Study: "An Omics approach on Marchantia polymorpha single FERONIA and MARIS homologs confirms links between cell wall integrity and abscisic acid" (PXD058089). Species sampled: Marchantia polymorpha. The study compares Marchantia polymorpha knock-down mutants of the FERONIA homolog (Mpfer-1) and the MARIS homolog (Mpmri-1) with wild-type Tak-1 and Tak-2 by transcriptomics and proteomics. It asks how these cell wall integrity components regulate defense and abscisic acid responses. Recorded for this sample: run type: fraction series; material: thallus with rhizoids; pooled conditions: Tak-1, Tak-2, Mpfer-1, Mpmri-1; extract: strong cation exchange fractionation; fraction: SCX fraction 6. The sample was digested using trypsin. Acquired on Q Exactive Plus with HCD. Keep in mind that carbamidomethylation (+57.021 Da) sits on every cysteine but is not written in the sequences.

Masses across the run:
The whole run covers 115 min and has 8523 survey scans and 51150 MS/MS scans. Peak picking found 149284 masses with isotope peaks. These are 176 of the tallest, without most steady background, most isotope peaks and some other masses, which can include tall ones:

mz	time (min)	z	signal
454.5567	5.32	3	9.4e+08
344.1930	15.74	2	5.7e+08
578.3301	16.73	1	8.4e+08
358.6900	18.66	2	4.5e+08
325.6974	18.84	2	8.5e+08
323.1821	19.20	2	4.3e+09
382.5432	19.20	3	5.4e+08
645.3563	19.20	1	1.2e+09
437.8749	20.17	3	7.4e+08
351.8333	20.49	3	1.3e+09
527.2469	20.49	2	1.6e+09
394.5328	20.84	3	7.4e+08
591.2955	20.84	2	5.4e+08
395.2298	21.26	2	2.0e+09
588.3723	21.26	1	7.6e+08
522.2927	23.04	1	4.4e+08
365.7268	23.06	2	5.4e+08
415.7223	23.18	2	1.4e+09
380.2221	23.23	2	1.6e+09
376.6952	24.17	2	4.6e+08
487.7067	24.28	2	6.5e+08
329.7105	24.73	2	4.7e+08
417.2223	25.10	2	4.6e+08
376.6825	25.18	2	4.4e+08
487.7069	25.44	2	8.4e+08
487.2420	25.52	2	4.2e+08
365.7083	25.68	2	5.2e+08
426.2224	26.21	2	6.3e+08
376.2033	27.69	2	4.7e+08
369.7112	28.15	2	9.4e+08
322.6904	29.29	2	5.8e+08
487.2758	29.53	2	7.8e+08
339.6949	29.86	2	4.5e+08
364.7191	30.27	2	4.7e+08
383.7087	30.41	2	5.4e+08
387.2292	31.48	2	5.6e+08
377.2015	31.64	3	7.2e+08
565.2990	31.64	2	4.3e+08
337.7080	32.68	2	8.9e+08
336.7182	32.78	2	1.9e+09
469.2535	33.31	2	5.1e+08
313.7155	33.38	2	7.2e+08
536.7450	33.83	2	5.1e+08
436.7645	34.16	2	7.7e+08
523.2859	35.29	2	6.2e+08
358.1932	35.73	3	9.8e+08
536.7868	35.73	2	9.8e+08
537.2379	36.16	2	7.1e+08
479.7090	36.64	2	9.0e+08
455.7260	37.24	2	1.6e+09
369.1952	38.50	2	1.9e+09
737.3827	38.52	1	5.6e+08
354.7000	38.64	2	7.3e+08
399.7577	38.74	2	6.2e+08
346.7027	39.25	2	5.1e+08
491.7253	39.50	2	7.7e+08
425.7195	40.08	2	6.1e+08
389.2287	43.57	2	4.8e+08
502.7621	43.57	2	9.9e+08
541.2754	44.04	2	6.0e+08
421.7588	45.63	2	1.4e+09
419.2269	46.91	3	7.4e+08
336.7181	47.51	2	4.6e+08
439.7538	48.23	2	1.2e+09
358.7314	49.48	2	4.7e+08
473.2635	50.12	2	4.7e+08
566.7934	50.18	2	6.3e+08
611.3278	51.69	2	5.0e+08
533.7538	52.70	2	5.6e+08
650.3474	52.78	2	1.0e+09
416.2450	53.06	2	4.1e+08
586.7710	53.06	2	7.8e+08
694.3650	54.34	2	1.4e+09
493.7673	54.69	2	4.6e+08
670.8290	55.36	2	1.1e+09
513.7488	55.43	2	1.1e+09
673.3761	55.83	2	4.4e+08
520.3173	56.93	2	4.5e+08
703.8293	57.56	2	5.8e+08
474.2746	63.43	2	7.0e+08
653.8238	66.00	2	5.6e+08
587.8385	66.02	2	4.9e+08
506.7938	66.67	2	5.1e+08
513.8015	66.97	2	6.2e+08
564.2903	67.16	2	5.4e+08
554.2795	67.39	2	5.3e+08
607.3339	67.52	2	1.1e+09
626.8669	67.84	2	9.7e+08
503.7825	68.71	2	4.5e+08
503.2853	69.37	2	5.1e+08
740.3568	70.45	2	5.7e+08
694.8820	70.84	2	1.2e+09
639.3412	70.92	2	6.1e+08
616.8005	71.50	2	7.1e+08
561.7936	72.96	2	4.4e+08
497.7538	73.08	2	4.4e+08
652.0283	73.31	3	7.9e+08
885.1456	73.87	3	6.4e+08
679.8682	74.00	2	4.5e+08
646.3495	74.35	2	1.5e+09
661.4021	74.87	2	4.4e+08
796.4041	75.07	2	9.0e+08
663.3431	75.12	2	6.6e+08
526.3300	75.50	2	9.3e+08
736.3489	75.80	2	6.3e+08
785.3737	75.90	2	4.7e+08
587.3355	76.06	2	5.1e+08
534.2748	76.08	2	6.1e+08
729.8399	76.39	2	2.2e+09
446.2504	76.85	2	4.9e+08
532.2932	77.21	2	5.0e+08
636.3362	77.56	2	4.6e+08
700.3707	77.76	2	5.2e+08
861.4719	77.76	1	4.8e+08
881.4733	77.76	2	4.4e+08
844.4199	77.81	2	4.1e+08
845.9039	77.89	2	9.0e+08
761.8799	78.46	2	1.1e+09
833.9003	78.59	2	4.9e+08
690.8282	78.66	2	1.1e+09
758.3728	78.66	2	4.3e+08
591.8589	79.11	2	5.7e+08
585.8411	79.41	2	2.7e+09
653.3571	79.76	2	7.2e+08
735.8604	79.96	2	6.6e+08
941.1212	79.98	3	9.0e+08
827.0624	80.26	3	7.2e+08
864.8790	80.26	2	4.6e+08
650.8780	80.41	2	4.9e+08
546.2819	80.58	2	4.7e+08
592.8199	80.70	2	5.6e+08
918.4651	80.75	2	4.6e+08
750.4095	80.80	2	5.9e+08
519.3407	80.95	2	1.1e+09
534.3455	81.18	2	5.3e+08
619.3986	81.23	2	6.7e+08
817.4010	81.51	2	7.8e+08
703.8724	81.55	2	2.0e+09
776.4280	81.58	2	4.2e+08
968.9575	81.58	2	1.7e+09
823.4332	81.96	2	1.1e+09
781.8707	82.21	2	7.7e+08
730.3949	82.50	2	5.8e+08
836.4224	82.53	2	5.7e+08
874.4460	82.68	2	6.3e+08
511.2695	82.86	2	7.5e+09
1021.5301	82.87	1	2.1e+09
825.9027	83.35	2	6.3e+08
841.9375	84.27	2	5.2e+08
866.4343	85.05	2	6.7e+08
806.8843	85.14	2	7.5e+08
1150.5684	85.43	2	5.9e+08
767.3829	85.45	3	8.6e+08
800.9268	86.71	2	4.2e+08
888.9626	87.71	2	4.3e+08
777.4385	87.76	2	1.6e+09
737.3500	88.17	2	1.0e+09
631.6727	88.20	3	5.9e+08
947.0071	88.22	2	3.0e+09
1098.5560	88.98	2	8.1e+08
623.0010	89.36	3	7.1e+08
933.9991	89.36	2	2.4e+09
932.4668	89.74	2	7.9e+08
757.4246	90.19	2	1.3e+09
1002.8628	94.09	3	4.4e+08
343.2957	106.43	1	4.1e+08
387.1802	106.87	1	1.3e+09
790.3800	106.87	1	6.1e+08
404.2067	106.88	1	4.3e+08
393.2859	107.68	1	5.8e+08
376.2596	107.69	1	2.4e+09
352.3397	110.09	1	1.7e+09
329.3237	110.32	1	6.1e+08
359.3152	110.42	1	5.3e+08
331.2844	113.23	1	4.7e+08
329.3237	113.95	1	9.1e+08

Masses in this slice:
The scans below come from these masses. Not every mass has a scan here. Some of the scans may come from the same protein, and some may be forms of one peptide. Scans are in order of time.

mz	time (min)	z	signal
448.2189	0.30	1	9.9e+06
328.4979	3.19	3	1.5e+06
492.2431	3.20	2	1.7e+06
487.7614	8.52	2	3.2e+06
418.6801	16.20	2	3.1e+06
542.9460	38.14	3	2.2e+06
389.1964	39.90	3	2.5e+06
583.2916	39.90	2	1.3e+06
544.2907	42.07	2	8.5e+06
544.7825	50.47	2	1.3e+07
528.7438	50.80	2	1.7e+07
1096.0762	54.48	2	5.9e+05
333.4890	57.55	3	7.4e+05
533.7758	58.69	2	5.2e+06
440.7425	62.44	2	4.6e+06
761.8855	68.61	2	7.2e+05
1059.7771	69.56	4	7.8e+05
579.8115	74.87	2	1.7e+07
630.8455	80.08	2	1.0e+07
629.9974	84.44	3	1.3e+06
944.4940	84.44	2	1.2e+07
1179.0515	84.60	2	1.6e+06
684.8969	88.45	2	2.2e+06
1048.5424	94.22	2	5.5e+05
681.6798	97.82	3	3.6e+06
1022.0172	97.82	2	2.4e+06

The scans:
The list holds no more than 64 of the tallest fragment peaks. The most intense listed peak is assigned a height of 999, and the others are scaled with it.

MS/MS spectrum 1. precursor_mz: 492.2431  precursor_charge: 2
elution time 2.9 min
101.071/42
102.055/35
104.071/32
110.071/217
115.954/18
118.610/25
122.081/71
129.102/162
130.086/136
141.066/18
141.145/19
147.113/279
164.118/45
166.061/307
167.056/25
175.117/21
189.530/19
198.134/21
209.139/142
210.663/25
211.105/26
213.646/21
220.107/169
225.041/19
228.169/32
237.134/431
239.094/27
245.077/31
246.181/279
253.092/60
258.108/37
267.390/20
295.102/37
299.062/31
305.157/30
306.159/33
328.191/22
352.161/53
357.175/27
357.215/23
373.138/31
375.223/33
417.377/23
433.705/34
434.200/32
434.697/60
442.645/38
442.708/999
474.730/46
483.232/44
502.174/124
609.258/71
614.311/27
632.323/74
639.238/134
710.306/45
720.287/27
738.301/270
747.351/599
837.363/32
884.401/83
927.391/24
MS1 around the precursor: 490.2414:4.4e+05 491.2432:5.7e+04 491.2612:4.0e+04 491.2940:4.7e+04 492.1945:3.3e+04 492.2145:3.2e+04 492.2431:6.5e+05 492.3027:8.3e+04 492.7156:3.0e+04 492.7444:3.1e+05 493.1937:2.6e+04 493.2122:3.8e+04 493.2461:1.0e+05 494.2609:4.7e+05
Proposed sequence: VHDEQEVK (prob. 99%)
Fragment matches: 147.11 [y1] | 246.18 [y2] | 375.22 [y3] | 632.32 [y5] | 747.35 [y6] | 884.40 [y7] | 442.71 [y7^2+] | 237.13 [b2] | 352.16 [b3] | 609.26 [b5] | 738.30 [b6] | 129.10 [y1-18] | 130.09 [y1-17] | 228.17 [y2-18] | 357.22 [y3-18] | 614.31 [y5-18] | 433.71 [y7-18^2+] | 720.29 [b6-18] | 209.14 [a2] | 710.31 [a6] | 483.23 [precursor-18^2+] | 245.08 [int. DE] | 253.09 [int. HD] | 258.11 [int. EQ] | 357.18 [int. QEV] | 373.14 [int. DEQ] | 502.17 [int. DEQE] | 101.07 [imm. Q] | 102.06 [imm. E] | 110.07 [imm. H]

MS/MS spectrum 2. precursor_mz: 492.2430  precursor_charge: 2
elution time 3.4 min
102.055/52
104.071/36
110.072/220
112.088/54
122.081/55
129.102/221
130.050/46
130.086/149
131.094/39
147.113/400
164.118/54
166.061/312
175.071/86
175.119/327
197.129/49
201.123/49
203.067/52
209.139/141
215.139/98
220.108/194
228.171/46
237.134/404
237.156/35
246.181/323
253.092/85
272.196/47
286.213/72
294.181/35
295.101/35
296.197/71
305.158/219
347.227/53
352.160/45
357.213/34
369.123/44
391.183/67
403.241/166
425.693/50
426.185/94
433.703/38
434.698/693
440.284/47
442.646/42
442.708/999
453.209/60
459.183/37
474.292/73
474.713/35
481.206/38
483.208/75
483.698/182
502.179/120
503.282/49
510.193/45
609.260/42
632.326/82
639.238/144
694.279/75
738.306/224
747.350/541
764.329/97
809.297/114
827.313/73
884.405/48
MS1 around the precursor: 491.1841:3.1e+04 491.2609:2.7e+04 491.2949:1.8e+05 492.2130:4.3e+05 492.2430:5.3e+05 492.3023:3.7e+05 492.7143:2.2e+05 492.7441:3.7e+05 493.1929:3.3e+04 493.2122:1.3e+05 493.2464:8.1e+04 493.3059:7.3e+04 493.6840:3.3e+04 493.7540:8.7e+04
The same precursor as scan 1. Shared peaks include that scan's b5, b6, y1, y2, y5, y6, y7 and y7^2+.
Proposed sequence: VHDEQEVK (prob. 99%)
Fragment matches: 147.11 [y1] | 246.18 [y2] | 503.28 [y4] | 632.33 [y5] | 747.35 [y6] | 884.41 [y7] | 442.71 [y7^2+] | 237.13 [b2] | 352.16 [b3] | 481.21 [b4] | 609.26 [b5] | 738.31 [b6] | 129.10 [y1-18] | 130.09 [y1-17] | 228.17 [y2-18] | 357.21 [y3-18] | 433.70 [y7-18^2+] | 209.14 [a2] | 453.21 [a4] | 253.09 [int. HD] | 502.18 [int. DEQE] | 510.19 [int. HDEQ] | 102.06 [imm. E] | 110.07 [imm. H]

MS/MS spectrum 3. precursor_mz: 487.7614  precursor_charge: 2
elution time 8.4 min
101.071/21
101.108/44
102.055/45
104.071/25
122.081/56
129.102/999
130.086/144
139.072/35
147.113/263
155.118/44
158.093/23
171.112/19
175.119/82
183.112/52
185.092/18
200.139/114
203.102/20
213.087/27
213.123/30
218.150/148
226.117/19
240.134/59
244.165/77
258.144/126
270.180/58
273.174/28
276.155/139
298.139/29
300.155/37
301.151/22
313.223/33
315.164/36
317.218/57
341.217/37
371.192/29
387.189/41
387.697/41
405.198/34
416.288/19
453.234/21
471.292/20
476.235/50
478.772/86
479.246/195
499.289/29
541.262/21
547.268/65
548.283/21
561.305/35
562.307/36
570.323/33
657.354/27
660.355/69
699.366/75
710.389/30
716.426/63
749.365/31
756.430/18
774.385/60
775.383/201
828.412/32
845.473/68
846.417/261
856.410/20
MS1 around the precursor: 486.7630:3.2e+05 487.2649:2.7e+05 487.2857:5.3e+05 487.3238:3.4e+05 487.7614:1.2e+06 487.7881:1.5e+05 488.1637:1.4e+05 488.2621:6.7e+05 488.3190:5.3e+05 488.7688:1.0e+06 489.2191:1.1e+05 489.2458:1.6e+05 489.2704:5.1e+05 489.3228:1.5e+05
Proposed sequence: KADLAAEEK (prob. 99%)
Fragment matches: 147.11 [y1] | 276.16 [y2] | 405.20 [y3] | 476.24 [y4] | 547.27 [y5] | 660.36 [y6] | 775.38 [y7] | 846.42 [y8] | 200.14 [b2] | 315.16 [b3] | 499.29 [b5] | 570.32 [b6] | 699.37 [b7] | 828.41 [b8] | 129.10 [y1-18] | 130.09 [y1-17] | 258.14 [y2-18] | 387.19 [y3-18] | 183.11 [b2-17] | 298.14 [b3-17] | 101.11 [a1] | 471.29 [a5] | 479.25 [precursor-17^2+] | 300.16 [int. ADL] | 371.19 [int. ADLA] | 102.06 [imm. E]

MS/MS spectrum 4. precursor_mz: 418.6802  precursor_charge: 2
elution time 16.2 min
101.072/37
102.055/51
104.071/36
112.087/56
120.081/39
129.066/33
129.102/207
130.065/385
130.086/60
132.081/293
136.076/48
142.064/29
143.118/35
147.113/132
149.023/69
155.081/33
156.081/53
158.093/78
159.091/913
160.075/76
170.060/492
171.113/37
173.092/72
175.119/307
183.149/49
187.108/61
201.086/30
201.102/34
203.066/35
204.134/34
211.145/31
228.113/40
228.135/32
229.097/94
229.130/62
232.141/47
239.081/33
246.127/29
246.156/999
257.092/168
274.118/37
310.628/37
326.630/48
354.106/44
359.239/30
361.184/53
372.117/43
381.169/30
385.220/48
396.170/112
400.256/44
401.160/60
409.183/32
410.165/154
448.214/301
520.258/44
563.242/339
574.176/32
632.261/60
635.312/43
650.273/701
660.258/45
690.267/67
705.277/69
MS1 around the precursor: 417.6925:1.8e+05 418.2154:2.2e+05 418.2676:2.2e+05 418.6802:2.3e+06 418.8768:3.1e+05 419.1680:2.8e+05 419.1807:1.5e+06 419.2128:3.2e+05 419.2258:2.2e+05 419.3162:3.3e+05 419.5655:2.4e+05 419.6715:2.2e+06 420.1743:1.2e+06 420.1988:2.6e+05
Proposed sequence: WSDSDAR (prob. 99%)
Fragment matches: 175.12 [y1] | 246.16 [y2] | 361.18 [y3] | 448.21 [y4] | 563.24 [y5] | 650.27 [y6] | 274.12 [b2] | 158.09 [y1-17] | 229.13 [y2-17] | 632.26 [y6-18] | 410.17 [precursor-17^2+] | 203.07 [int. SD] | 112.09 [imm. R-17] | 159.09 [imm. W]

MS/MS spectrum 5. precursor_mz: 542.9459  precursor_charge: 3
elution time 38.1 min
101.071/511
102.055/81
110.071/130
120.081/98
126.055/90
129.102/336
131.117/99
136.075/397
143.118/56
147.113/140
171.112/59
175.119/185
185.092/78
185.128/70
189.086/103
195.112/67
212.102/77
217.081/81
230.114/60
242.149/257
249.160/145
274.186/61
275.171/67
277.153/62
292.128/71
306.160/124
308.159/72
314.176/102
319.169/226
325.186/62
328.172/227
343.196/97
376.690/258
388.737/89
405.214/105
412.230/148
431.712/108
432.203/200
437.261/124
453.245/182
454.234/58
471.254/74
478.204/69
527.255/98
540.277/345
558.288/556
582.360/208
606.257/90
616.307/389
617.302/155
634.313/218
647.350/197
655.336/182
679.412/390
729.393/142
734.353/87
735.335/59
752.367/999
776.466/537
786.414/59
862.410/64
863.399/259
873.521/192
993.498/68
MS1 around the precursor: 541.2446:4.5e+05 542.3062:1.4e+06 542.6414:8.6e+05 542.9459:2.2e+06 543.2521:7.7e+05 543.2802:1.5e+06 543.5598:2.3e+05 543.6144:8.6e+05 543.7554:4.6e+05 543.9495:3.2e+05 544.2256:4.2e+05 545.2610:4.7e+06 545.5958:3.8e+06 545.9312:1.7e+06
Proposed sequence: QTIQYIQPQDHQK (prob. 99%)
Fragment matches: 147.11 [y1] | 275.17 [y2] | 412.23 [y3] | 527.26 [y4] | 752.37 [y6] | 376.69 [y6^2+] | 230.11 [b2] | 343.20 [b3] | 471.25 [b4] | 634.31 [b5] | 129.10 [y1-18] | 734.35 [y6-18] | 735.34 [y6-17] | 862.41 [y7-18] | 863.40 [y7-17] | 431.71 [y7-18^2+] | 432.20 [y7-17^2+] | 212.10 [b2-18] | 325.19 [b3-18] | 453.25 [b4-18] | 616.31 [b5-18] | 729.39 [b6-18] | 101.07 [a1] | 242.15 [int. IQ] | 249.16 [int. YI-28] | 277.15 [int. YI] | 292.13 [int. QY] | 405.21 [int. IQY] | 478.20 [int. PQDH] | 606.26 [int. PQDHQ] | 110.07 [imm. H] | 136.08 [imm. Y]
Likely interfering peptide: KQEATPPPPPPPVAAK, 3+, precursor 542.31. Ions: 558.29 [b5] | 582.36 [y6] | 655.34 [b6] | 679.41 [y7] | 776.47 [y8] | 873.52 [y9]

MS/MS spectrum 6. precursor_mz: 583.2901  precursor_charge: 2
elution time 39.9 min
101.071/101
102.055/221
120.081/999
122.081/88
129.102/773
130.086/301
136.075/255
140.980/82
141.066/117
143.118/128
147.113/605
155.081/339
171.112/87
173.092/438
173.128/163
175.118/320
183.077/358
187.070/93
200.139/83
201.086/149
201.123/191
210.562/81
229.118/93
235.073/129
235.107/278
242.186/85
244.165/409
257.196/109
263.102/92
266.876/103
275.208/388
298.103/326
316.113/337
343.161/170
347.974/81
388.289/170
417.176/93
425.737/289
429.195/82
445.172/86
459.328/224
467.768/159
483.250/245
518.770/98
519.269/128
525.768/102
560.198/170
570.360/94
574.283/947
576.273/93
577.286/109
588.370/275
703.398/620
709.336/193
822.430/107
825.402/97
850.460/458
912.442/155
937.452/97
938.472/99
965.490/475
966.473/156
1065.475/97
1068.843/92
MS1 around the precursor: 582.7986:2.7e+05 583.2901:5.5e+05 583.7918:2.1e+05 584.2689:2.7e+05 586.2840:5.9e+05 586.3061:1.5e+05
Proposed sequence: EADFDEALKK (prob. 99%)
Fragment matches: 147.11 [y1] | 275.21 [y2] | 388.29 [y3] | 459.33 [y4] | 588.37 [y5] | 703.40 [y6] | 850.46 [y7] | 425.74 [y7^2+] | 965.49 [y8] | 483.25 [y8^2+] | 518.77 [y9^2+] | 201.09 [b2] | 316.11 [b3] | 129.10 [y1-18] | 130.09 [y1-17] | 257.20 [y2-18] | 570.36 [y5-18] | 183.08 [b2-18] | 298.10 [b3-18] | 445.17 [b4-18] | 560.20 [b5-18] | 102.06 [a1] | 173.09 [a2] | 574.28 [precursor-18^2+] | 187.07 [int. AD] | 235.11 [int. DF-28] | 242.19 [int. LK] | 263.10 [int. DF] | 429.20 [int. DEAL] | 120.08 [imm. F]

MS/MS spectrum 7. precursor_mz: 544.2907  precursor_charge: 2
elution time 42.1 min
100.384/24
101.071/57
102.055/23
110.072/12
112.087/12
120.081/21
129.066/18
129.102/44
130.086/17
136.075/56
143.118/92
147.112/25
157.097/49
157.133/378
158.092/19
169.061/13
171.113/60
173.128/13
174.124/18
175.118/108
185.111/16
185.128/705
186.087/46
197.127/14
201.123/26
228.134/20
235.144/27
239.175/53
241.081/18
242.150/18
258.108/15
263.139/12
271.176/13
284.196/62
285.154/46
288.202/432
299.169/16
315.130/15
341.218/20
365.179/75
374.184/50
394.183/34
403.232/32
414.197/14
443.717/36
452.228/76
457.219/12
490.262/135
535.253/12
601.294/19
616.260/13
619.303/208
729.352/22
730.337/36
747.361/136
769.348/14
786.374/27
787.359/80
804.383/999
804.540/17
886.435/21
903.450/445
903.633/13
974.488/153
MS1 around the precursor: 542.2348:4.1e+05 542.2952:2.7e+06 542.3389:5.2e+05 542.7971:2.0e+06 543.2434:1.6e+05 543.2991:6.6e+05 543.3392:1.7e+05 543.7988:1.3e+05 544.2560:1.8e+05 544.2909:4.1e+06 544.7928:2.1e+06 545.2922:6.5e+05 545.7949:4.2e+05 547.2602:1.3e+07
Proposed sequence: LAVGQESDLR (prob. 99%)
Fragment matches: 175.12 [y1] | 288.20 [y2] | 403.23 [y3] | 490.26 [y4] | 619.30 [y5] | 747.36 [y6] | 374.18 [y6^2+] | 804.38 [y7] | 903.45 [y8] | 452.23 [y8^2+] | 974.49 [y9] | 185.13 [b2] | 284.20 [b3] | 341.22 [b4] | 158.09 [y1-17] | 271.18 [y2-17] | 601.29 [y5-18] | 729.35 [y6-18] | 730.34 [y6-17] | 365.18 [y6-18^2+] | 786.37 [y7-18] | 787.36 [y7-17] | 394.18 [y7-17^2+] | 443.72 [y8-17^2+] | 157.13 [a2] | 129.10 [int. VG-28] | 143.12 [int. AV-28] | 157.10 [int. VG] | 171.11 [int. AV] | 186.09 [int. GQ] | 228.13 [int. AVG] | 258.11 [int. QE] | 285.15 [int. VGQ] | 315.13 [int. GQE] | 414.20 [int. VGQE] | 101.07 [imm. Q] | 102.06 [imm. E] | 112.09 [imm. R-17]

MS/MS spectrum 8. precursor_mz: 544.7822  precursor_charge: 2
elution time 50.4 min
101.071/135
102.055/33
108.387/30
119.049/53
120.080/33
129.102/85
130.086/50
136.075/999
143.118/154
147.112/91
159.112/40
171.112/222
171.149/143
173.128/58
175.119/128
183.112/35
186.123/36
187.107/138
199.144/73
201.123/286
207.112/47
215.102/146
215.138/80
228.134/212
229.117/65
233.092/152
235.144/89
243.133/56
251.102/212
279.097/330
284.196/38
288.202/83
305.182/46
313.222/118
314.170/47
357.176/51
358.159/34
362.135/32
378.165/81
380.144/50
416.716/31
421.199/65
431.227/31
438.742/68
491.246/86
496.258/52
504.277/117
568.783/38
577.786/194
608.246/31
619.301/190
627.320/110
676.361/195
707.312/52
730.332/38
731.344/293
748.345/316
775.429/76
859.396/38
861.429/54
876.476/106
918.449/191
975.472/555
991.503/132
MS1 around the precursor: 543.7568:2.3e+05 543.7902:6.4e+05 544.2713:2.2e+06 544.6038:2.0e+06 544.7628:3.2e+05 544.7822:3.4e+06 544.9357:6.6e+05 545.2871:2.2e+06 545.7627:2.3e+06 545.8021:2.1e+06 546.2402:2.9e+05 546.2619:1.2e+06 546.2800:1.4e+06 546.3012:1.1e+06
Proposed sequence: IGGLEDSEIR (prob. 99%)
Fragment matches: 175.12 [y1] | 288.20 [y2] | 504.28 [y4] | 619.30 [y5] | 748.35 [y6] | 861.43 [y7] | 918.45 [y8] | 975.47 [y9] | 171.11 [b2] | 228.13 [b3] | 730.33 [y6-18] | 143.12 [a2] | 357.18 [int. GGLE] | 358.16 [int. LED] | 102.06 [imm. E]

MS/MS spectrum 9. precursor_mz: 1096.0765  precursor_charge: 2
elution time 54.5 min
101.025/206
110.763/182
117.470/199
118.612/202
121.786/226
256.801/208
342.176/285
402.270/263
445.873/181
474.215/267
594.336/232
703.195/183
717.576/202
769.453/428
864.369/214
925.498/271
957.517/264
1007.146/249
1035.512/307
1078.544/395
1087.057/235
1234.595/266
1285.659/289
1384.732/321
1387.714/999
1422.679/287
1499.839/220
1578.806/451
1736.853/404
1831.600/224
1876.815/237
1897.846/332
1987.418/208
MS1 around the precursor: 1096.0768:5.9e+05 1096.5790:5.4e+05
Proposed sequence: AQAAISAGHVEAQSTPNGVGVVK (prob. 90%)
Fragment matches: 402.27 [y4] | 769.45 [y8] | 957.52 [y10] | 1285.66 [y13] | 1384.73 [y14] | 1578.81 [y16] | 1736.85 [y18] | 925.50 [y19^2+] | 342.18 [b4] | 1035.51 [b11] | 1234.60 [b13] | 1422.68 [b15] | 1087.06 [precursor-18^2+]

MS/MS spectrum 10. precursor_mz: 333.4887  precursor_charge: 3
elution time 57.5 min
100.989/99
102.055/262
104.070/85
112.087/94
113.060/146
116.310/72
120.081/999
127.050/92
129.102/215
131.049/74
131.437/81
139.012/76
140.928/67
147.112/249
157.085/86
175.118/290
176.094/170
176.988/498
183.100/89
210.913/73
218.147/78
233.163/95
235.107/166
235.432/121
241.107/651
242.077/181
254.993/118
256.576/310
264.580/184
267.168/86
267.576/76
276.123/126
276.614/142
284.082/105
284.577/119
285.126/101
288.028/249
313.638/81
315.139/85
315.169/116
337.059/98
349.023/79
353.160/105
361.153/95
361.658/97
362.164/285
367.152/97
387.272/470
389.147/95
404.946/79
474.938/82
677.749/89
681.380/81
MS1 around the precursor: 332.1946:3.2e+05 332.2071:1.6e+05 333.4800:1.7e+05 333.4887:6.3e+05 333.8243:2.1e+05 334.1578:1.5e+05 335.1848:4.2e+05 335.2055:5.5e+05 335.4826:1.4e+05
Proposed sequence: no reliable match

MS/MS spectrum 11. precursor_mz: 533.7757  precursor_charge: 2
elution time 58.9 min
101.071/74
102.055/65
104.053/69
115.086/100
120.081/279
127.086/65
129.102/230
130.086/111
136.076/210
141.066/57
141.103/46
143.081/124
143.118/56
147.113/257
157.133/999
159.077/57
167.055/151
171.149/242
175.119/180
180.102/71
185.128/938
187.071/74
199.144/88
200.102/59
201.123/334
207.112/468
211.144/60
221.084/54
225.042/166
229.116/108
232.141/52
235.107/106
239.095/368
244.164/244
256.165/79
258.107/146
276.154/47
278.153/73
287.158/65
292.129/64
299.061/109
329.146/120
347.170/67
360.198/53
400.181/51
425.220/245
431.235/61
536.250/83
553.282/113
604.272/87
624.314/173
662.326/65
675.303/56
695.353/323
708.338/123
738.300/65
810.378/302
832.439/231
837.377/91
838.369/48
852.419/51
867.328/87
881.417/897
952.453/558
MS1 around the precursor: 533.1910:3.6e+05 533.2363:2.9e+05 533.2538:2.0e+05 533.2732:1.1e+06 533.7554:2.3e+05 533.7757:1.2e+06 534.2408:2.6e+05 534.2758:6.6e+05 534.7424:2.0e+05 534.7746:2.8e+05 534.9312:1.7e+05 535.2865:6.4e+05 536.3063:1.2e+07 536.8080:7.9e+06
Proposed sequence: IAADAAQFMK selected as M+1 (prob. 90%)
Fragment matches: 147.11 [y1] | 278.15 [y2] | 425.22 [y3] | 553.28 [y4] | 624.31 [y5] | 695.35 [y6] | 810.38 [y7] | 881.42 [y8] | 952.45 [y9] | 185.13 [b2] | 256.17 [b3] | 129.10 [y1-18] | 130.09 [y1-17] | 536.25 [y4-17] | 157.13 [a2] | 115.09 [int. AA-28] | 143.08 [int. AA] | 159.08 [int. AD-28] | 187.07 [int. AD] | 200.10 [int. AQ] | 258.11 [int. AAD] | 329.15 [int. AADA] | 347.17 [int. AQF] | 101.07 [imm. Q] | 104.05 [imm. M] | 120.08 [imm. F]

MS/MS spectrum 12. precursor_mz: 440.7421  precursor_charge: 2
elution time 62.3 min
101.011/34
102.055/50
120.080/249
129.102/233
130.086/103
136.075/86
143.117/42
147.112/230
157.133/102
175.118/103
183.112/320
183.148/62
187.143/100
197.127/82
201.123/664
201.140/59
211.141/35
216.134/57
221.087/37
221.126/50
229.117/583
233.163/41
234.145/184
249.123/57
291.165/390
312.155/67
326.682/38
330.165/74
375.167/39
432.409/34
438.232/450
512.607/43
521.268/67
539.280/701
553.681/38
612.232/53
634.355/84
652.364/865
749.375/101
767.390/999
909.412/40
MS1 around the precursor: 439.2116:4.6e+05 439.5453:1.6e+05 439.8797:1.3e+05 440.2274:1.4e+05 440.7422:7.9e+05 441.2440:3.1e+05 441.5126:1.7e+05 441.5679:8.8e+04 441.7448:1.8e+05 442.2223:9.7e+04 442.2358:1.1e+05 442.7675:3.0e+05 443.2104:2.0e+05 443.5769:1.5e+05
Proposed sequence: LDITFGSK (prob. 99%)
Fragment matches: 147.11 [y1] | 234.15 [y2] | 291.17 [y3] | 438.23 [y4] | 539.28 [y5] | 652.36 [y6] | 326.68 [y6^2+] | 767.39 [y7] | 229.12 [b2] | 129.10 [y1-18] | 130.09 [y1-17] | 216.13 [y2-18] | 521.27 [y5-18] | 634.36 [y6-18] | 749.38 [y7-18] | 201.12 [a2] | 221.13 [int. TF-28] | 249.12 [int. TF] | 312.16 [int. DIT-18] | 330.17 [int. DIT] | 120.08 [imm. F]

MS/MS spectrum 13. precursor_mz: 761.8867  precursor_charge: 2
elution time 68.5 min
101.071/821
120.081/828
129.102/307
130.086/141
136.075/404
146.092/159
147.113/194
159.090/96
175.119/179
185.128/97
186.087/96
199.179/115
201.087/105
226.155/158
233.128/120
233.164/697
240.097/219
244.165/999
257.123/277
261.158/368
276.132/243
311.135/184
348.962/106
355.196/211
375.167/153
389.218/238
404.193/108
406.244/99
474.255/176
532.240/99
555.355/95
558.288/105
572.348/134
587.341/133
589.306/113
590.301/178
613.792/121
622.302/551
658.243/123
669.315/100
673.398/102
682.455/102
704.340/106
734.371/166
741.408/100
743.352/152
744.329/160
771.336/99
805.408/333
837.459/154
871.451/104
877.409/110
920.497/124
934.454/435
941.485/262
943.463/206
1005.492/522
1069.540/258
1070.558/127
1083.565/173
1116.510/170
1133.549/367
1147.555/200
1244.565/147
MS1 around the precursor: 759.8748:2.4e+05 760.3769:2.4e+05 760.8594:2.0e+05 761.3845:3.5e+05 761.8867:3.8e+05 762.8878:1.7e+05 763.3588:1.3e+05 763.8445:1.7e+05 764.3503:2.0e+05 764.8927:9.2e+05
Proposed sequence: not identified

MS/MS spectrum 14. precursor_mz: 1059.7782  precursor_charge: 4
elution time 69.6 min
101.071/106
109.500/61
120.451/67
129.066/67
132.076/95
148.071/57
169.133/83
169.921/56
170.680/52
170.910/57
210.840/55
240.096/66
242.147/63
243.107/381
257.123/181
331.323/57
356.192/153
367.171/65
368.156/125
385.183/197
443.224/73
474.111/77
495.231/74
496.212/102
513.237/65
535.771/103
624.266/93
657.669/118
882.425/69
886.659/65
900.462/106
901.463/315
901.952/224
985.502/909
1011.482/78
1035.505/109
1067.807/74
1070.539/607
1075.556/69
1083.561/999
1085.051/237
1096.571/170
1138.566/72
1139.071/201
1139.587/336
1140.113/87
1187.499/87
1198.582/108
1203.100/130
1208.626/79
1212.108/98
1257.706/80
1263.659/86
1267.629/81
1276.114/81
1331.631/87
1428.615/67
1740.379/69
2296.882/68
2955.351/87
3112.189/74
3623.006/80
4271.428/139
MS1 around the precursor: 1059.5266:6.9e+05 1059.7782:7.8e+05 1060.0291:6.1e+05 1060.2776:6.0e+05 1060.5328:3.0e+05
Proposed sequence: NQISGSTDQQQLQQQQQQPVPAPQQLHQPPSVMQQQR selected as M+2 (prob. 50%)
Fragment matches: 1070.54 [y9] | 535.77 [y9^2+] | 1198.58 [y10] | 901.46 [y15^2+] | 985.50 [y17^2+] | 1083.56 [y19^2+] | 243.11 [b2] | 356.19 [b3] | 443.22 [b4] | 1139.07 [y20-17^2+] | 1203.10 [y21-17^2+] | 242.15 [int. QI] | 257.12 [int. QQ] | 385.18 [int. QQQ] | 513.24 [int. QQQQ] | 101.07 [imm. Q]

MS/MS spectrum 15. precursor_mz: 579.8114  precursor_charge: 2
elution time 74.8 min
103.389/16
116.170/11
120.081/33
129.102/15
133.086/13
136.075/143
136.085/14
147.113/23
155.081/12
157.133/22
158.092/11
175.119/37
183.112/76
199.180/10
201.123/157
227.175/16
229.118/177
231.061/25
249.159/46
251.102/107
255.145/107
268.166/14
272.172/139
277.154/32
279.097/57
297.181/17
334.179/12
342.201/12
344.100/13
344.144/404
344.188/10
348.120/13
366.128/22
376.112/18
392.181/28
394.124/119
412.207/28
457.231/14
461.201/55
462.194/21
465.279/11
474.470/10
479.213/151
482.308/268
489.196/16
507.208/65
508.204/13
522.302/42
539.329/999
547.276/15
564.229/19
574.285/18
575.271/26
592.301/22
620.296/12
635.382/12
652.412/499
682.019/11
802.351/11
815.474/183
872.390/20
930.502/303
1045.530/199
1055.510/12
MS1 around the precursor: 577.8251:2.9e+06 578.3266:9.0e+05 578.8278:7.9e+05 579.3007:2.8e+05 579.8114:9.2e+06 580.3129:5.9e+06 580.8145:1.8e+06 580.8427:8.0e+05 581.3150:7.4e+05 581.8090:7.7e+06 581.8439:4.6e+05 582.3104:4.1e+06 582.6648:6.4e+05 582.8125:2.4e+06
Proposed sequence: LDDYLGPLPR (prob. 99%)
Fragment matches: 175.12 [y1] | 272.17 [y2] | 482.31 [y4] | 539.33 [y5] | 652.41 [y6] | 815.47 [y7] | 930.50 [y8] | 1045.53 [y9] | 229.12 [b2] | 344.14 [b3] | 507.21 [b4] | 620.30 [b5] | 158.09 [y1-17] | 255.15 [y2-17] | 465.28 [y4-17] | 522.30 [y5-17] | 635.38 [y6-17] | 489.20 [b4-18] | 201.12 [a2] | 479.21 [a4] | 592.30 [a5] | 155.08 [int. GP] | 231.06 [int. DD] | 249.16 [int. YL-28] | 251.10 [int. DY-28] | 268.17 [int. LGP] | 277.15 [int. YL] | 279.10 [int. DY] | 392.18 [int. DYL] | 394.12 [int. DDY] | 136.08 [imm. Y]

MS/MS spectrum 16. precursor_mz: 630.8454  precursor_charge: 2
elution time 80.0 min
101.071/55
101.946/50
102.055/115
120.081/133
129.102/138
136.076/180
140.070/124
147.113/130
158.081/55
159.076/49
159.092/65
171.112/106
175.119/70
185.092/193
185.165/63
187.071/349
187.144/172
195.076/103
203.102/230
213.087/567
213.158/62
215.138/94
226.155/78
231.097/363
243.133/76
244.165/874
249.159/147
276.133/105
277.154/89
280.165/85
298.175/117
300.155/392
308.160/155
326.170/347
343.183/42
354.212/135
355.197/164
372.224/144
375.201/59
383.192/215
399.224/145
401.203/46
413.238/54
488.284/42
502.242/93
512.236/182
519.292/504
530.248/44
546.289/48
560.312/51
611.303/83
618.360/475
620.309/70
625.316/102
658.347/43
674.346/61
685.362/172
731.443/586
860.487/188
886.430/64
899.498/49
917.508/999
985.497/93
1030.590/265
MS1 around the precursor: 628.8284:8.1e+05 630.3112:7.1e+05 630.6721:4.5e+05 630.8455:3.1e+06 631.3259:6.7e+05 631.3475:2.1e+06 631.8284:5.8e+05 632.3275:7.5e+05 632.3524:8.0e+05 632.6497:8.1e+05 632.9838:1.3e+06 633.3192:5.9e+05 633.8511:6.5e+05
Proposed sequence: ETIGELVFQPK (prob. 99%)
Fragment matches: 147.11 [y1] | 244.17 [y2] | 372.22 [y3] | 519.29 [y4] | 618.36 [y5] | 731.44 [y6] | 860.49 [y7] | 917.51 [y8] | 1030.59 [y9] | 231.10 [b2] | 401.20 [b4] | 530.25 [b5] | 129.10 [y1-18] | 226.16 [y2-18] | 354.21 [y3-18] | 355.20 [y3-17] | 899.50 [y8-18] | 213.09 [b2-18] | 326.17 [b3-18] | 383.19 [b4-18] | 512.24 [b5-18] | 625.32 [b6-18] | 102.06 [a1] | 203.10 [a2] | 159.08 [int. GE-28] | 171.11 [int. IG] | 185.17 [int. LV-28] | 187.07 [int. GE] | 187.14 [int. TI-28] | 213.16 [int. LV] | 215.14 [int. TI] | 243.13 [int. EL] | 276.13 [int. FQ] | 300.16 [int. IGE] | 375.20 [int. VFQ] | 399.22 [int. GELV] | 413.24 [int. IGEL] | 488.28 [int. LVFQ] | 101.07 [imm. Q] | 120.08 [imm. F]

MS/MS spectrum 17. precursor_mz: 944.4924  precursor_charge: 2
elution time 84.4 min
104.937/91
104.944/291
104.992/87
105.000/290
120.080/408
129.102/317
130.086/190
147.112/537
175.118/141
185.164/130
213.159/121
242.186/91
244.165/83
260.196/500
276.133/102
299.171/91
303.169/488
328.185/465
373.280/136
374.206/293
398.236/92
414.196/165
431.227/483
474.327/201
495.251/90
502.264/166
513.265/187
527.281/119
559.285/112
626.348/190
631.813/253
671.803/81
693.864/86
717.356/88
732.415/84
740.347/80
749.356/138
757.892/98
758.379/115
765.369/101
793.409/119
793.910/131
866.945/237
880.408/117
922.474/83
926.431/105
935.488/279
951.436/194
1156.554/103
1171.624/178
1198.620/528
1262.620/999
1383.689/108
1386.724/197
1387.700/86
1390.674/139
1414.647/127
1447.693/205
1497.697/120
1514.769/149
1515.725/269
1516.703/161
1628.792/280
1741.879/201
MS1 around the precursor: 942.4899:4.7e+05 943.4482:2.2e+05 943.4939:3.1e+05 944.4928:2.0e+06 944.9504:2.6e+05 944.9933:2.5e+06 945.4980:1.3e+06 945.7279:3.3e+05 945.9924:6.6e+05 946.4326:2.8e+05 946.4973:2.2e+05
Proposed sequence: VLDLGGAPTIADCAM(ox)LVR (prob. 90%)
Fragment matches: 175.12 [y1] | 765.37 [y6] | 880.41 [y7] | 951.44 [y8] | 1262.62 [y11] | 631.81 [y11^2+] | 1390.67 [y13] | 1447.69 [y14] | 213.16 [b2] | 328.19 [b3] | 626.35 [b7] | 1198.62 [y11-64] | 185.16 [a2] | 935.49 [precursor-18^2+] | 299.17 [int. LGGA] | 431.23 [int. AM(ox)LV]

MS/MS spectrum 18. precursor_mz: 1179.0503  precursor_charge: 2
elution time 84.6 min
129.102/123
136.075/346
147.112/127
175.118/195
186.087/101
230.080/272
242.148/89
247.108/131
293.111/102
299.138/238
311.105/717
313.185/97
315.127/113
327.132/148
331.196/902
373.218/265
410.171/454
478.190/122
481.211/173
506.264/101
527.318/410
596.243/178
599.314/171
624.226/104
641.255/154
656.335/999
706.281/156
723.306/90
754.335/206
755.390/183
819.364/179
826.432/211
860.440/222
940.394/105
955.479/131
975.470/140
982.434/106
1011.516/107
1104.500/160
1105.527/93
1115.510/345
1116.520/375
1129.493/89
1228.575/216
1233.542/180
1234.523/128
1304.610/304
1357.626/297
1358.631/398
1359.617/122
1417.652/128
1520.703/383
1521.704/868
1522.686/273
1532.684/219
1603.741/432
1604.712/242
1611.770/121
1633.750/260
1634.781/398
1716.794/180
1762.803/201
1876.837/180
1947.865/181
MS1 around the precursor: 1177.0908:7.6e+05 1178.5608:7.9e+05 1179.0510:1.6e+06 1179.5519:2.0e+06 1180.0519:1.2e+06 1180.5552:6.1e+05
Proposed sequence: YYEGQIADLAEEDGFEPVPSK (prob. 99%)
Fragment matches: 147.11 [y1] | 331.20 [y3] | 527.32 [y5] | 860.44 [y8] | 975.47 [y9] | 1104.50 [y10] | 1233.54 [y11] | 1304.61 [y12] | 1417.65 [y13] | 1532.68 [y14] | 1603.74 [y15] | 1716.79 [y16] | 327.13 [b2] | 641.26 [b5] | 754.34 [b6] | 940.39 [b8] | 129.10 [y1-18] | 313.19 [y3-18] | 624.23 [b5-17] | 299.14 [a2] | 315.13 [int. EGQ] | 478.19 [int. YEGQ] | 136.08 [imm. Y]

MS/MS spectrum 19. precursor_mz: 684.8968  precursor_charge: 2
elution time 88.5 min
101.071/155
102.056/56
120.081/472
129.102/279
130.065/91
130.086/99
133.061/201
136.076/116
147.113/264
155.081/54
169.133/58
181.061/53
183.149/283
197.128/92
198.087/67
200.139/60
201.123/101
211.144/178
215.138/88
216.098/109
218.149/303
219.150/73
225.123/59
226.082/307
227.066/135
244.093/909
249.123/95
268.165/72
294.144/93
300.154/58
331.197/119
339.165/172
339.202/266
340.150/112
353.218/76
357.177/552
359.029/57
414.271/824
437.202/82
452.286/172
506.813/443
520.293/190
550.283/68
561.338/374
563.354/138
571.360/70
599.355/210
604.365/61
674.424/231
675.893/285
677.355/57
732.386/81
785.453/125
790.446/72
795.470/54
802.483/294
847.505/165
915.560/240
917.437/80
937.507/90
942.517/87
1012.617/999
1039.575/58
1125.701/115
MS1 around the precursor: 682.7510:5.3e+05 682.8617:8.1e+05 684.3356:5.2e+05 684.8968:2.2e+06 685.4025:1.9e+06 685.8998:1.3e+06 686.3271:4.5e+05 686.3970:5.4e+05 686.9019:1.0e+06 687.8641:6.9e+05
Proposed sequence: QDLPLQLFPVAK (prob. 99%)
Fragment matches: 147.11 [y1] | 218.15 [y2] | 414.27 [y4] | 561.34 [y5] | 674.42 [y6] | 802.48 [y7] | 915.56 [y8] | 1012.62 [y9] | 506.81 [y9^2+] | 1125.70 [y10] | 563.35 [y10^2+] | 244.09 [b2] | 357.18 [b3] | 129.10 [y1-18] | 130.09 [y1-17] | 200.14 [y2-18] | 201.12 [y2-17] | 785.45 [y7-17] | 226.08 [b2-18] | 227.07 [b2-17] | 339.17 [b3-18] | 340.15 [b3-17] | 437.20 [b4-17] | 550.28 [b5-17] | 677.36 [b6-18] | 790.45 [b7-18] | 937.51 [b8-18] | 101.07 [a1] | 216.10 [a2] | 675.89 [precursor-18^2+] | 169.13 [int. PV-28] | 183.15 [int. LP-28] | 197.13 [int. PV] | 211.14 [int. LP] | 268.17 [int. PVA] | 339.20 [int. PLQ] | 452.29 [int. LPLQ] | 599.36 [int. PLQLF] | 120.08 [imm. F]

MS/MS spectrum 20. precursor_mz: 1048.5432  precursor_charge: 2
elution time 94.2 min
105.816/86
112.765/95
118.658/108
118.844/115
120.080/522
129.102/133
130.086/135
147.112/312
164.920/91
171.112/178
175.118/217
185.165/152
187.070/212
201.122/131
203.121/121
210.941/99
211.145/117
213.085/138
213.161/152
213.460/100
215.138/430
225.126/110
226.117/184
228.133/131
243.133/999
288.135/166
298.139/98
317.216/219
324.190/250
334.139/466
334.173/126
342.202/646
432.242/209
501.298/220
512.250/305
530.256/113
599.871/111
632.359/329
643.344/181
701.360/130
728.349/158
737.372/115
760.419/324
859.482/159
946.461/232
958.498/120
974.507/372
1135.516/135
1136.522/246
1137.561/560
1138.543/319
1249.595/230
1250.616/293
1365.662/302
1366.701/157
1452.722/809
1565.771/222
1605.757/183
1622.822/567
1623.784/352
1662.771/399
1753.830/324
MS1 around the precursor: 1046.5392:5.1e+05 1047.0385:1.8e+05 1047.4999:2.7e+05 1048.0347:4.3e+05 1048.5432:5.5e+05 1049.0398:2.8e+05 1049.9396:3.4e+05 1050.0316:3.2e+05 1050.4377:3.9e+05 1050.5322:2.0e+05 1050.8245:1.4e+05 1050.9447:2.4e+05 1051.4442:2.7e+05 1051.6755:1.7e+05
Proposed sequence: ELVMGLSDLYDVQSIDGIK selected as M+1 (prob. 90%)
Fragment matches: 147.11 [y1] | 317.22 [y3] | 432.24 [y4] | 632.36 [y6] | 760.42 [y7] | 859.48 [y8] | 974.51 [y9] | 1137.56 [y10] | 1365.66 [y12] | 1452.72 [y13] | 1565.77 [y14] | 1622.82 [y15] | 1753.83 [y16] | 243.13 [b2] | 342.20 [b3] | 530.26 [b5] | 643.34 [b6] | 958.50 [b9] | 129.10 [y1-18] | 130.09 [y1-17] | 225.13 [b2-18] | 324.19 [b3-18] | 512.25 [b5-18] | 215.14 [a2] | 171.11 [int. GL] | 201.12 [int. LS] | 228.13 [int. VQ] | 288.14 [int. VMG]

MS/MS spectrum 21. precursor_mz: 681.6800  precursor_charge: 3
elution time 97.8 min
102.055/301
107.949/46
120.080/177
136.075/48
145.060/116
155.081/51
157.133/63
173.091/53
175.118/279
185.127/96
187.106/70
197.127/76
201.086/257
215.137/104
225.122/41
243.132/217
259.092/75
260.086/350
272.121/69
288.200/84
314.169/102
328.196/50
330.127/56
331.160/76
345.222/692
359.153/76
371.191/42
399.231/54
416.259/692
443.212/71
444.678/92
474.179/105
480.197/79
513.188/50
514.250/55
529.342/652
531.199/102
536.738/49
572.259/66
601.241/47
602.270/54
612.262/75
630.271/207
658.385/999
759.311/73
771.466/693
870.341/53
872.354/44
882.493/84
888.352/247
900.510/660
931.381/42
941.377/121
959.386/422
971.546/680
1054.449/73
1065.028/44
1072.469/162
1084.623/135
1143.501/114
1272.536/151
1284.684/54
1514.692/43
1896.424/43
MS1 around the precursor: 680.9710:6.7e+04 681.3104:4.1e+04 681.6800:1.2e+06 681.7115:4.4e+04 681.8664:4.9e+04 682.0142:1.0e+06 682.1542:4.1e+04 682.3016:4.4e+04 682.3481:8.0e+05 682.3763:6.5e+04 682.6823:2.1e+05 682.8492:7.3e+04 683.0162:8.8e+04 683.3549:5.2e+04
Proposed sequence: SGDVDGVEEALAELEIAGIR (prob. 99%)
Fragment matches: 175.12 [y1] | 288.20 [y2] | 345.22 [y3] | 416.26 [y4] | 529.34 [y5] | 658.39 [y6] | 771.47 [y7] | 900.51 [y8] | 971.55 [y9] | 1084.62 [y10] | 145.06 [b2] | 260.09 [b3] | 359.15 [b4] | 474.18 [b5] | 531.20 [b6] | 630.27 [b7] | 759.31 [b8] | 888.35 [b9] | 959.39 [b10] | 1072.47 [b11] | 1143.50 [b12] | 1272.54 [b13] | 328.20 [y3-17] | 399.23 [y4-17] | 882.49 [y8-18] | 513.19 [b6-18] | 612.26 [b7-18] | 870.34 [b9-18] | 941.38 [b10-18] | 331.16 [a4] | 602.27 [a7] | 157.13 [int. AL-28] | 173.09 [int. EA-28] | 185.13 [int. AL] | 201.09 [int. EA] | 215.14 [int. EL-28] | 225.12 [int. EL-18] | 243.13 [int. EL] | 259.09 [int. EE] | 272.12 [int. GDV] | 314.17 [int. EAL] | 330.13 [int. DVD] | 371.19 [int. VDGV] | 443.21 [int. EEAL] | 102.06 [imm. E]

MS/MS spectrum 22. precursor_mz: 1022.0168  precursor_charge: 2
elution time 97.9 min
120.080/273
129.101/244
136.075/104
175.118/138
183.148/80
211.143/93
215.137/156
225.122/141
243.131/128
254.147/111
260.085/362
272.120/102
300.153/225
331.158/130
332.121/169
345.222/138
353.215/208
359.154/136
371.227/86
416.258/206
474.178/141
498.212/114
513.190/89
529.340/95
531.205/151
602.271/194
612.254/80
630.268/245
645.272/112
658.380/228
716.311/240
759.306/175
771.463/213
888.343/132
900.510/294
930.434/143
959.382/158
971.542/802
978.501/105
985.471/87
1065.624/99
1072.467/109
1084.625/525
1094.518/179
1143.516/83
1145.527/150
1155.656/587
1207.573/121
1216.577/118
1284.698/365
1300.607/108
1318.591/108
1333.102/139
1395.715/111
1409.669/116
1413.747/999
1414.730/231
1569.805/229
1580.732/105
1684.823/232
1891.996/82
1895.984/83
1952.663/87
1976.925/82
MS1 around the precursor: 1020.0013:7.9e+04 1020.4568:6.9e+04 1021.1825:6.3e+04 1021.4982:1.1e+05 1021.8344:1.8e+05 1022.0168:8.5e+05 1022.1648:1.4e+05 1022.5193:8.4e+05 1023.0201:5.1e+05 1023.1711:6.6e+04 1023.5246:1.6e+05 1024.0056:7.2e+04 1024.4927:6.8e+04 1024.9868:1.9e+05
Same neutral mass as scan 21, at another charge and at about the same time. Recurring here: scan 21's y3, y4, y5, y6, y7, y8, y9 and y10.
Proposed sequence: SGDVDGVEEALAELEIAGIR (prob. 99%)
Fragment matches: 175.12 [y1] | 345.22 [y3] | 416.26 [y4] | 529.34 [y5] | 658.38 [y6] | 771.46 [y7] | 900.51 [y8] | 971.54 [y9] | 1084.63 [y10] | 1155.66 [y11] | 1284.70 [y12] | 1413.75 [y13] | 978.50 [y19^2+] | 260.09 [b3] | 359.15 [b4] | 474.18 [b5] | 531.21 [b6] | 630.27 [b7] | 759.31 [b8] | 888.34 [b9] | 959.38 [b10] | 1072.47 [b11] | 1143.52 [b12] | 1395.72 [y13-18] | 513.19 [b6-18] | 612.25 [b7-18] | 331.16 [a4] | 602.27 [a7] | 215.14 [int. EL-28] | 225.12 [int. EL-18] | 243.13 [int. EL] | 272.12 [int. GDV]

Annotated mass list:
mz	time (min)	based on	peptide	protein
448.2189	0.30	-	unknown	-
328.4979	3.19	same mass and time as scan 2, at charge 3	VHDEQEVK	SAP domain-containing protein (A0A176W175)
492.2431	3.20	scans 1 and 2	VHDEQEVK	SAP domain-containing protein (A0A176W175)
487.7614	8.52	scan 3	KADLAAEEK	SAP domain-containing protein (A0A176W175)
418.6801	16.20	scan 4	WSDSDAR	SAP domain-containing protein (A0A176W175)
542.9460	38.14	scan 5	QTIQYIQPQDHQK	RNA cytidine acetyltransferase (A0A2R6X7W2)
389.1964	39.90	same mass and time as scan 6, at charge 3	EADFDEALKK	RNA cytidine acetyltransferase (A0A2R6X7W2)
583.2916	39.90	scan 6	EADFDEALKK	RNA cytidine acetyltransferase (A0A2R6X7W2)
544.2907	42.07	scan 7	LAVGQESDLR	SAP domain-containing protein (A0A176W175)
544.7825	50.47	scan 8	IGGLEDSEIR	SAP domain-containing protein (A0A176W175)
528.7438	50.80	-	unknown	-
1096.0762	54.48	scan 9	AQAAISAGHVEAQSTPNGVGVVK	Phosphofructokinase domain-containing protein (A0A176W396)
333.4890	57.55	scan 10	unknown	-
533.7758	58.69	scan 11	IAADAAQFMK selected as M+1	-
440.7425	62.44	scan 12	LDITFGSK	SAP domain-containing protein (A0A176W175)
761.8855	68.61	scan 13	unknown	-
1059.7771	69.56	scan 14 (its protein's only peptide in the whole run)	NQISGSTDQQQLQQQQQQPVPAPQQLHQPPSVMQQQR selected as M+2 (uncertain)	Replication protein A subunit (A0A176WHE0), if the peptide is right (rests on one peptide)
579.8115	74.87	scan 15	LDDYLGPLPR	Phosphofructokinase domain-containing protein (A0A176W396)
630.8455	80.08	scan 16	ETIGELVFQPK	SAP domain-containing protein (A0A176W175)
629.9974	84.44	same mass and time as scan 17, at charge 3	VLDLGGAPTIADCAM(ox)LVR	SAP domain-containing protein (A0A176W175)
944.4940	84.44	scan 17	VLDLGGAPTIADCAM(ox)LVR	SAP domain-containing protein (A0A176W175)
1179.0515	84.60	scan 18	YYEGQIADLAEEDGFEPVPSK	RNA cytidine acetyltransferase (A0A2R6X7W2)
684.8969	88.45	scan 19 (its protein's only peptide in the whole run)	QDLPLQLFPVAK	Protein translocase subunit SecA (A0A176W7D1) (rests on one peptide)
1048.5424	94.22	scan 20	ELVMGLSDLYDVQSIDGIK selected as M+1	Phosphofructokinase domain-containing protein (A0A176W396)
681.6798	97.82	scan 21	SGDVDGVEEALAELEIAGIR	SAP domain-containing protein (A0A176W175)
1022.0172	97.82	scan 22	SGDVDGVEEALAELEIAGIR	SAP domain-containing protein (A0A176W175)

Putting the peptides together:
- Scans 1, 2, 3, 4, 7, 8, 12, 16, 17, 21 and 22: 9 peptides of SAP domain-containing protein (AXG93_4324s1300, A0A176W175). These scans cover residues 99-108, 256-265, 278-297, 643-649, 712-722, 883-899, 965-982 and 1003-1010 of its 1168 residues.
- Scans 5, 6 and 18: 3 peptides of RNA cytidine acetyltransferase (MARPO_0031s0153, A0A2R6X7W2). These scans cover residues 365-377, 646-666 and 978-987 of its 1039 residues.
- Scans 9, 15 and 20: 3 peptides of Phosphofructokinase domain-containing protein (AXG93_3490s1000, A0A176W396). These scans cover residues 102-111, 189-207 and 316-338 of its 560 residues.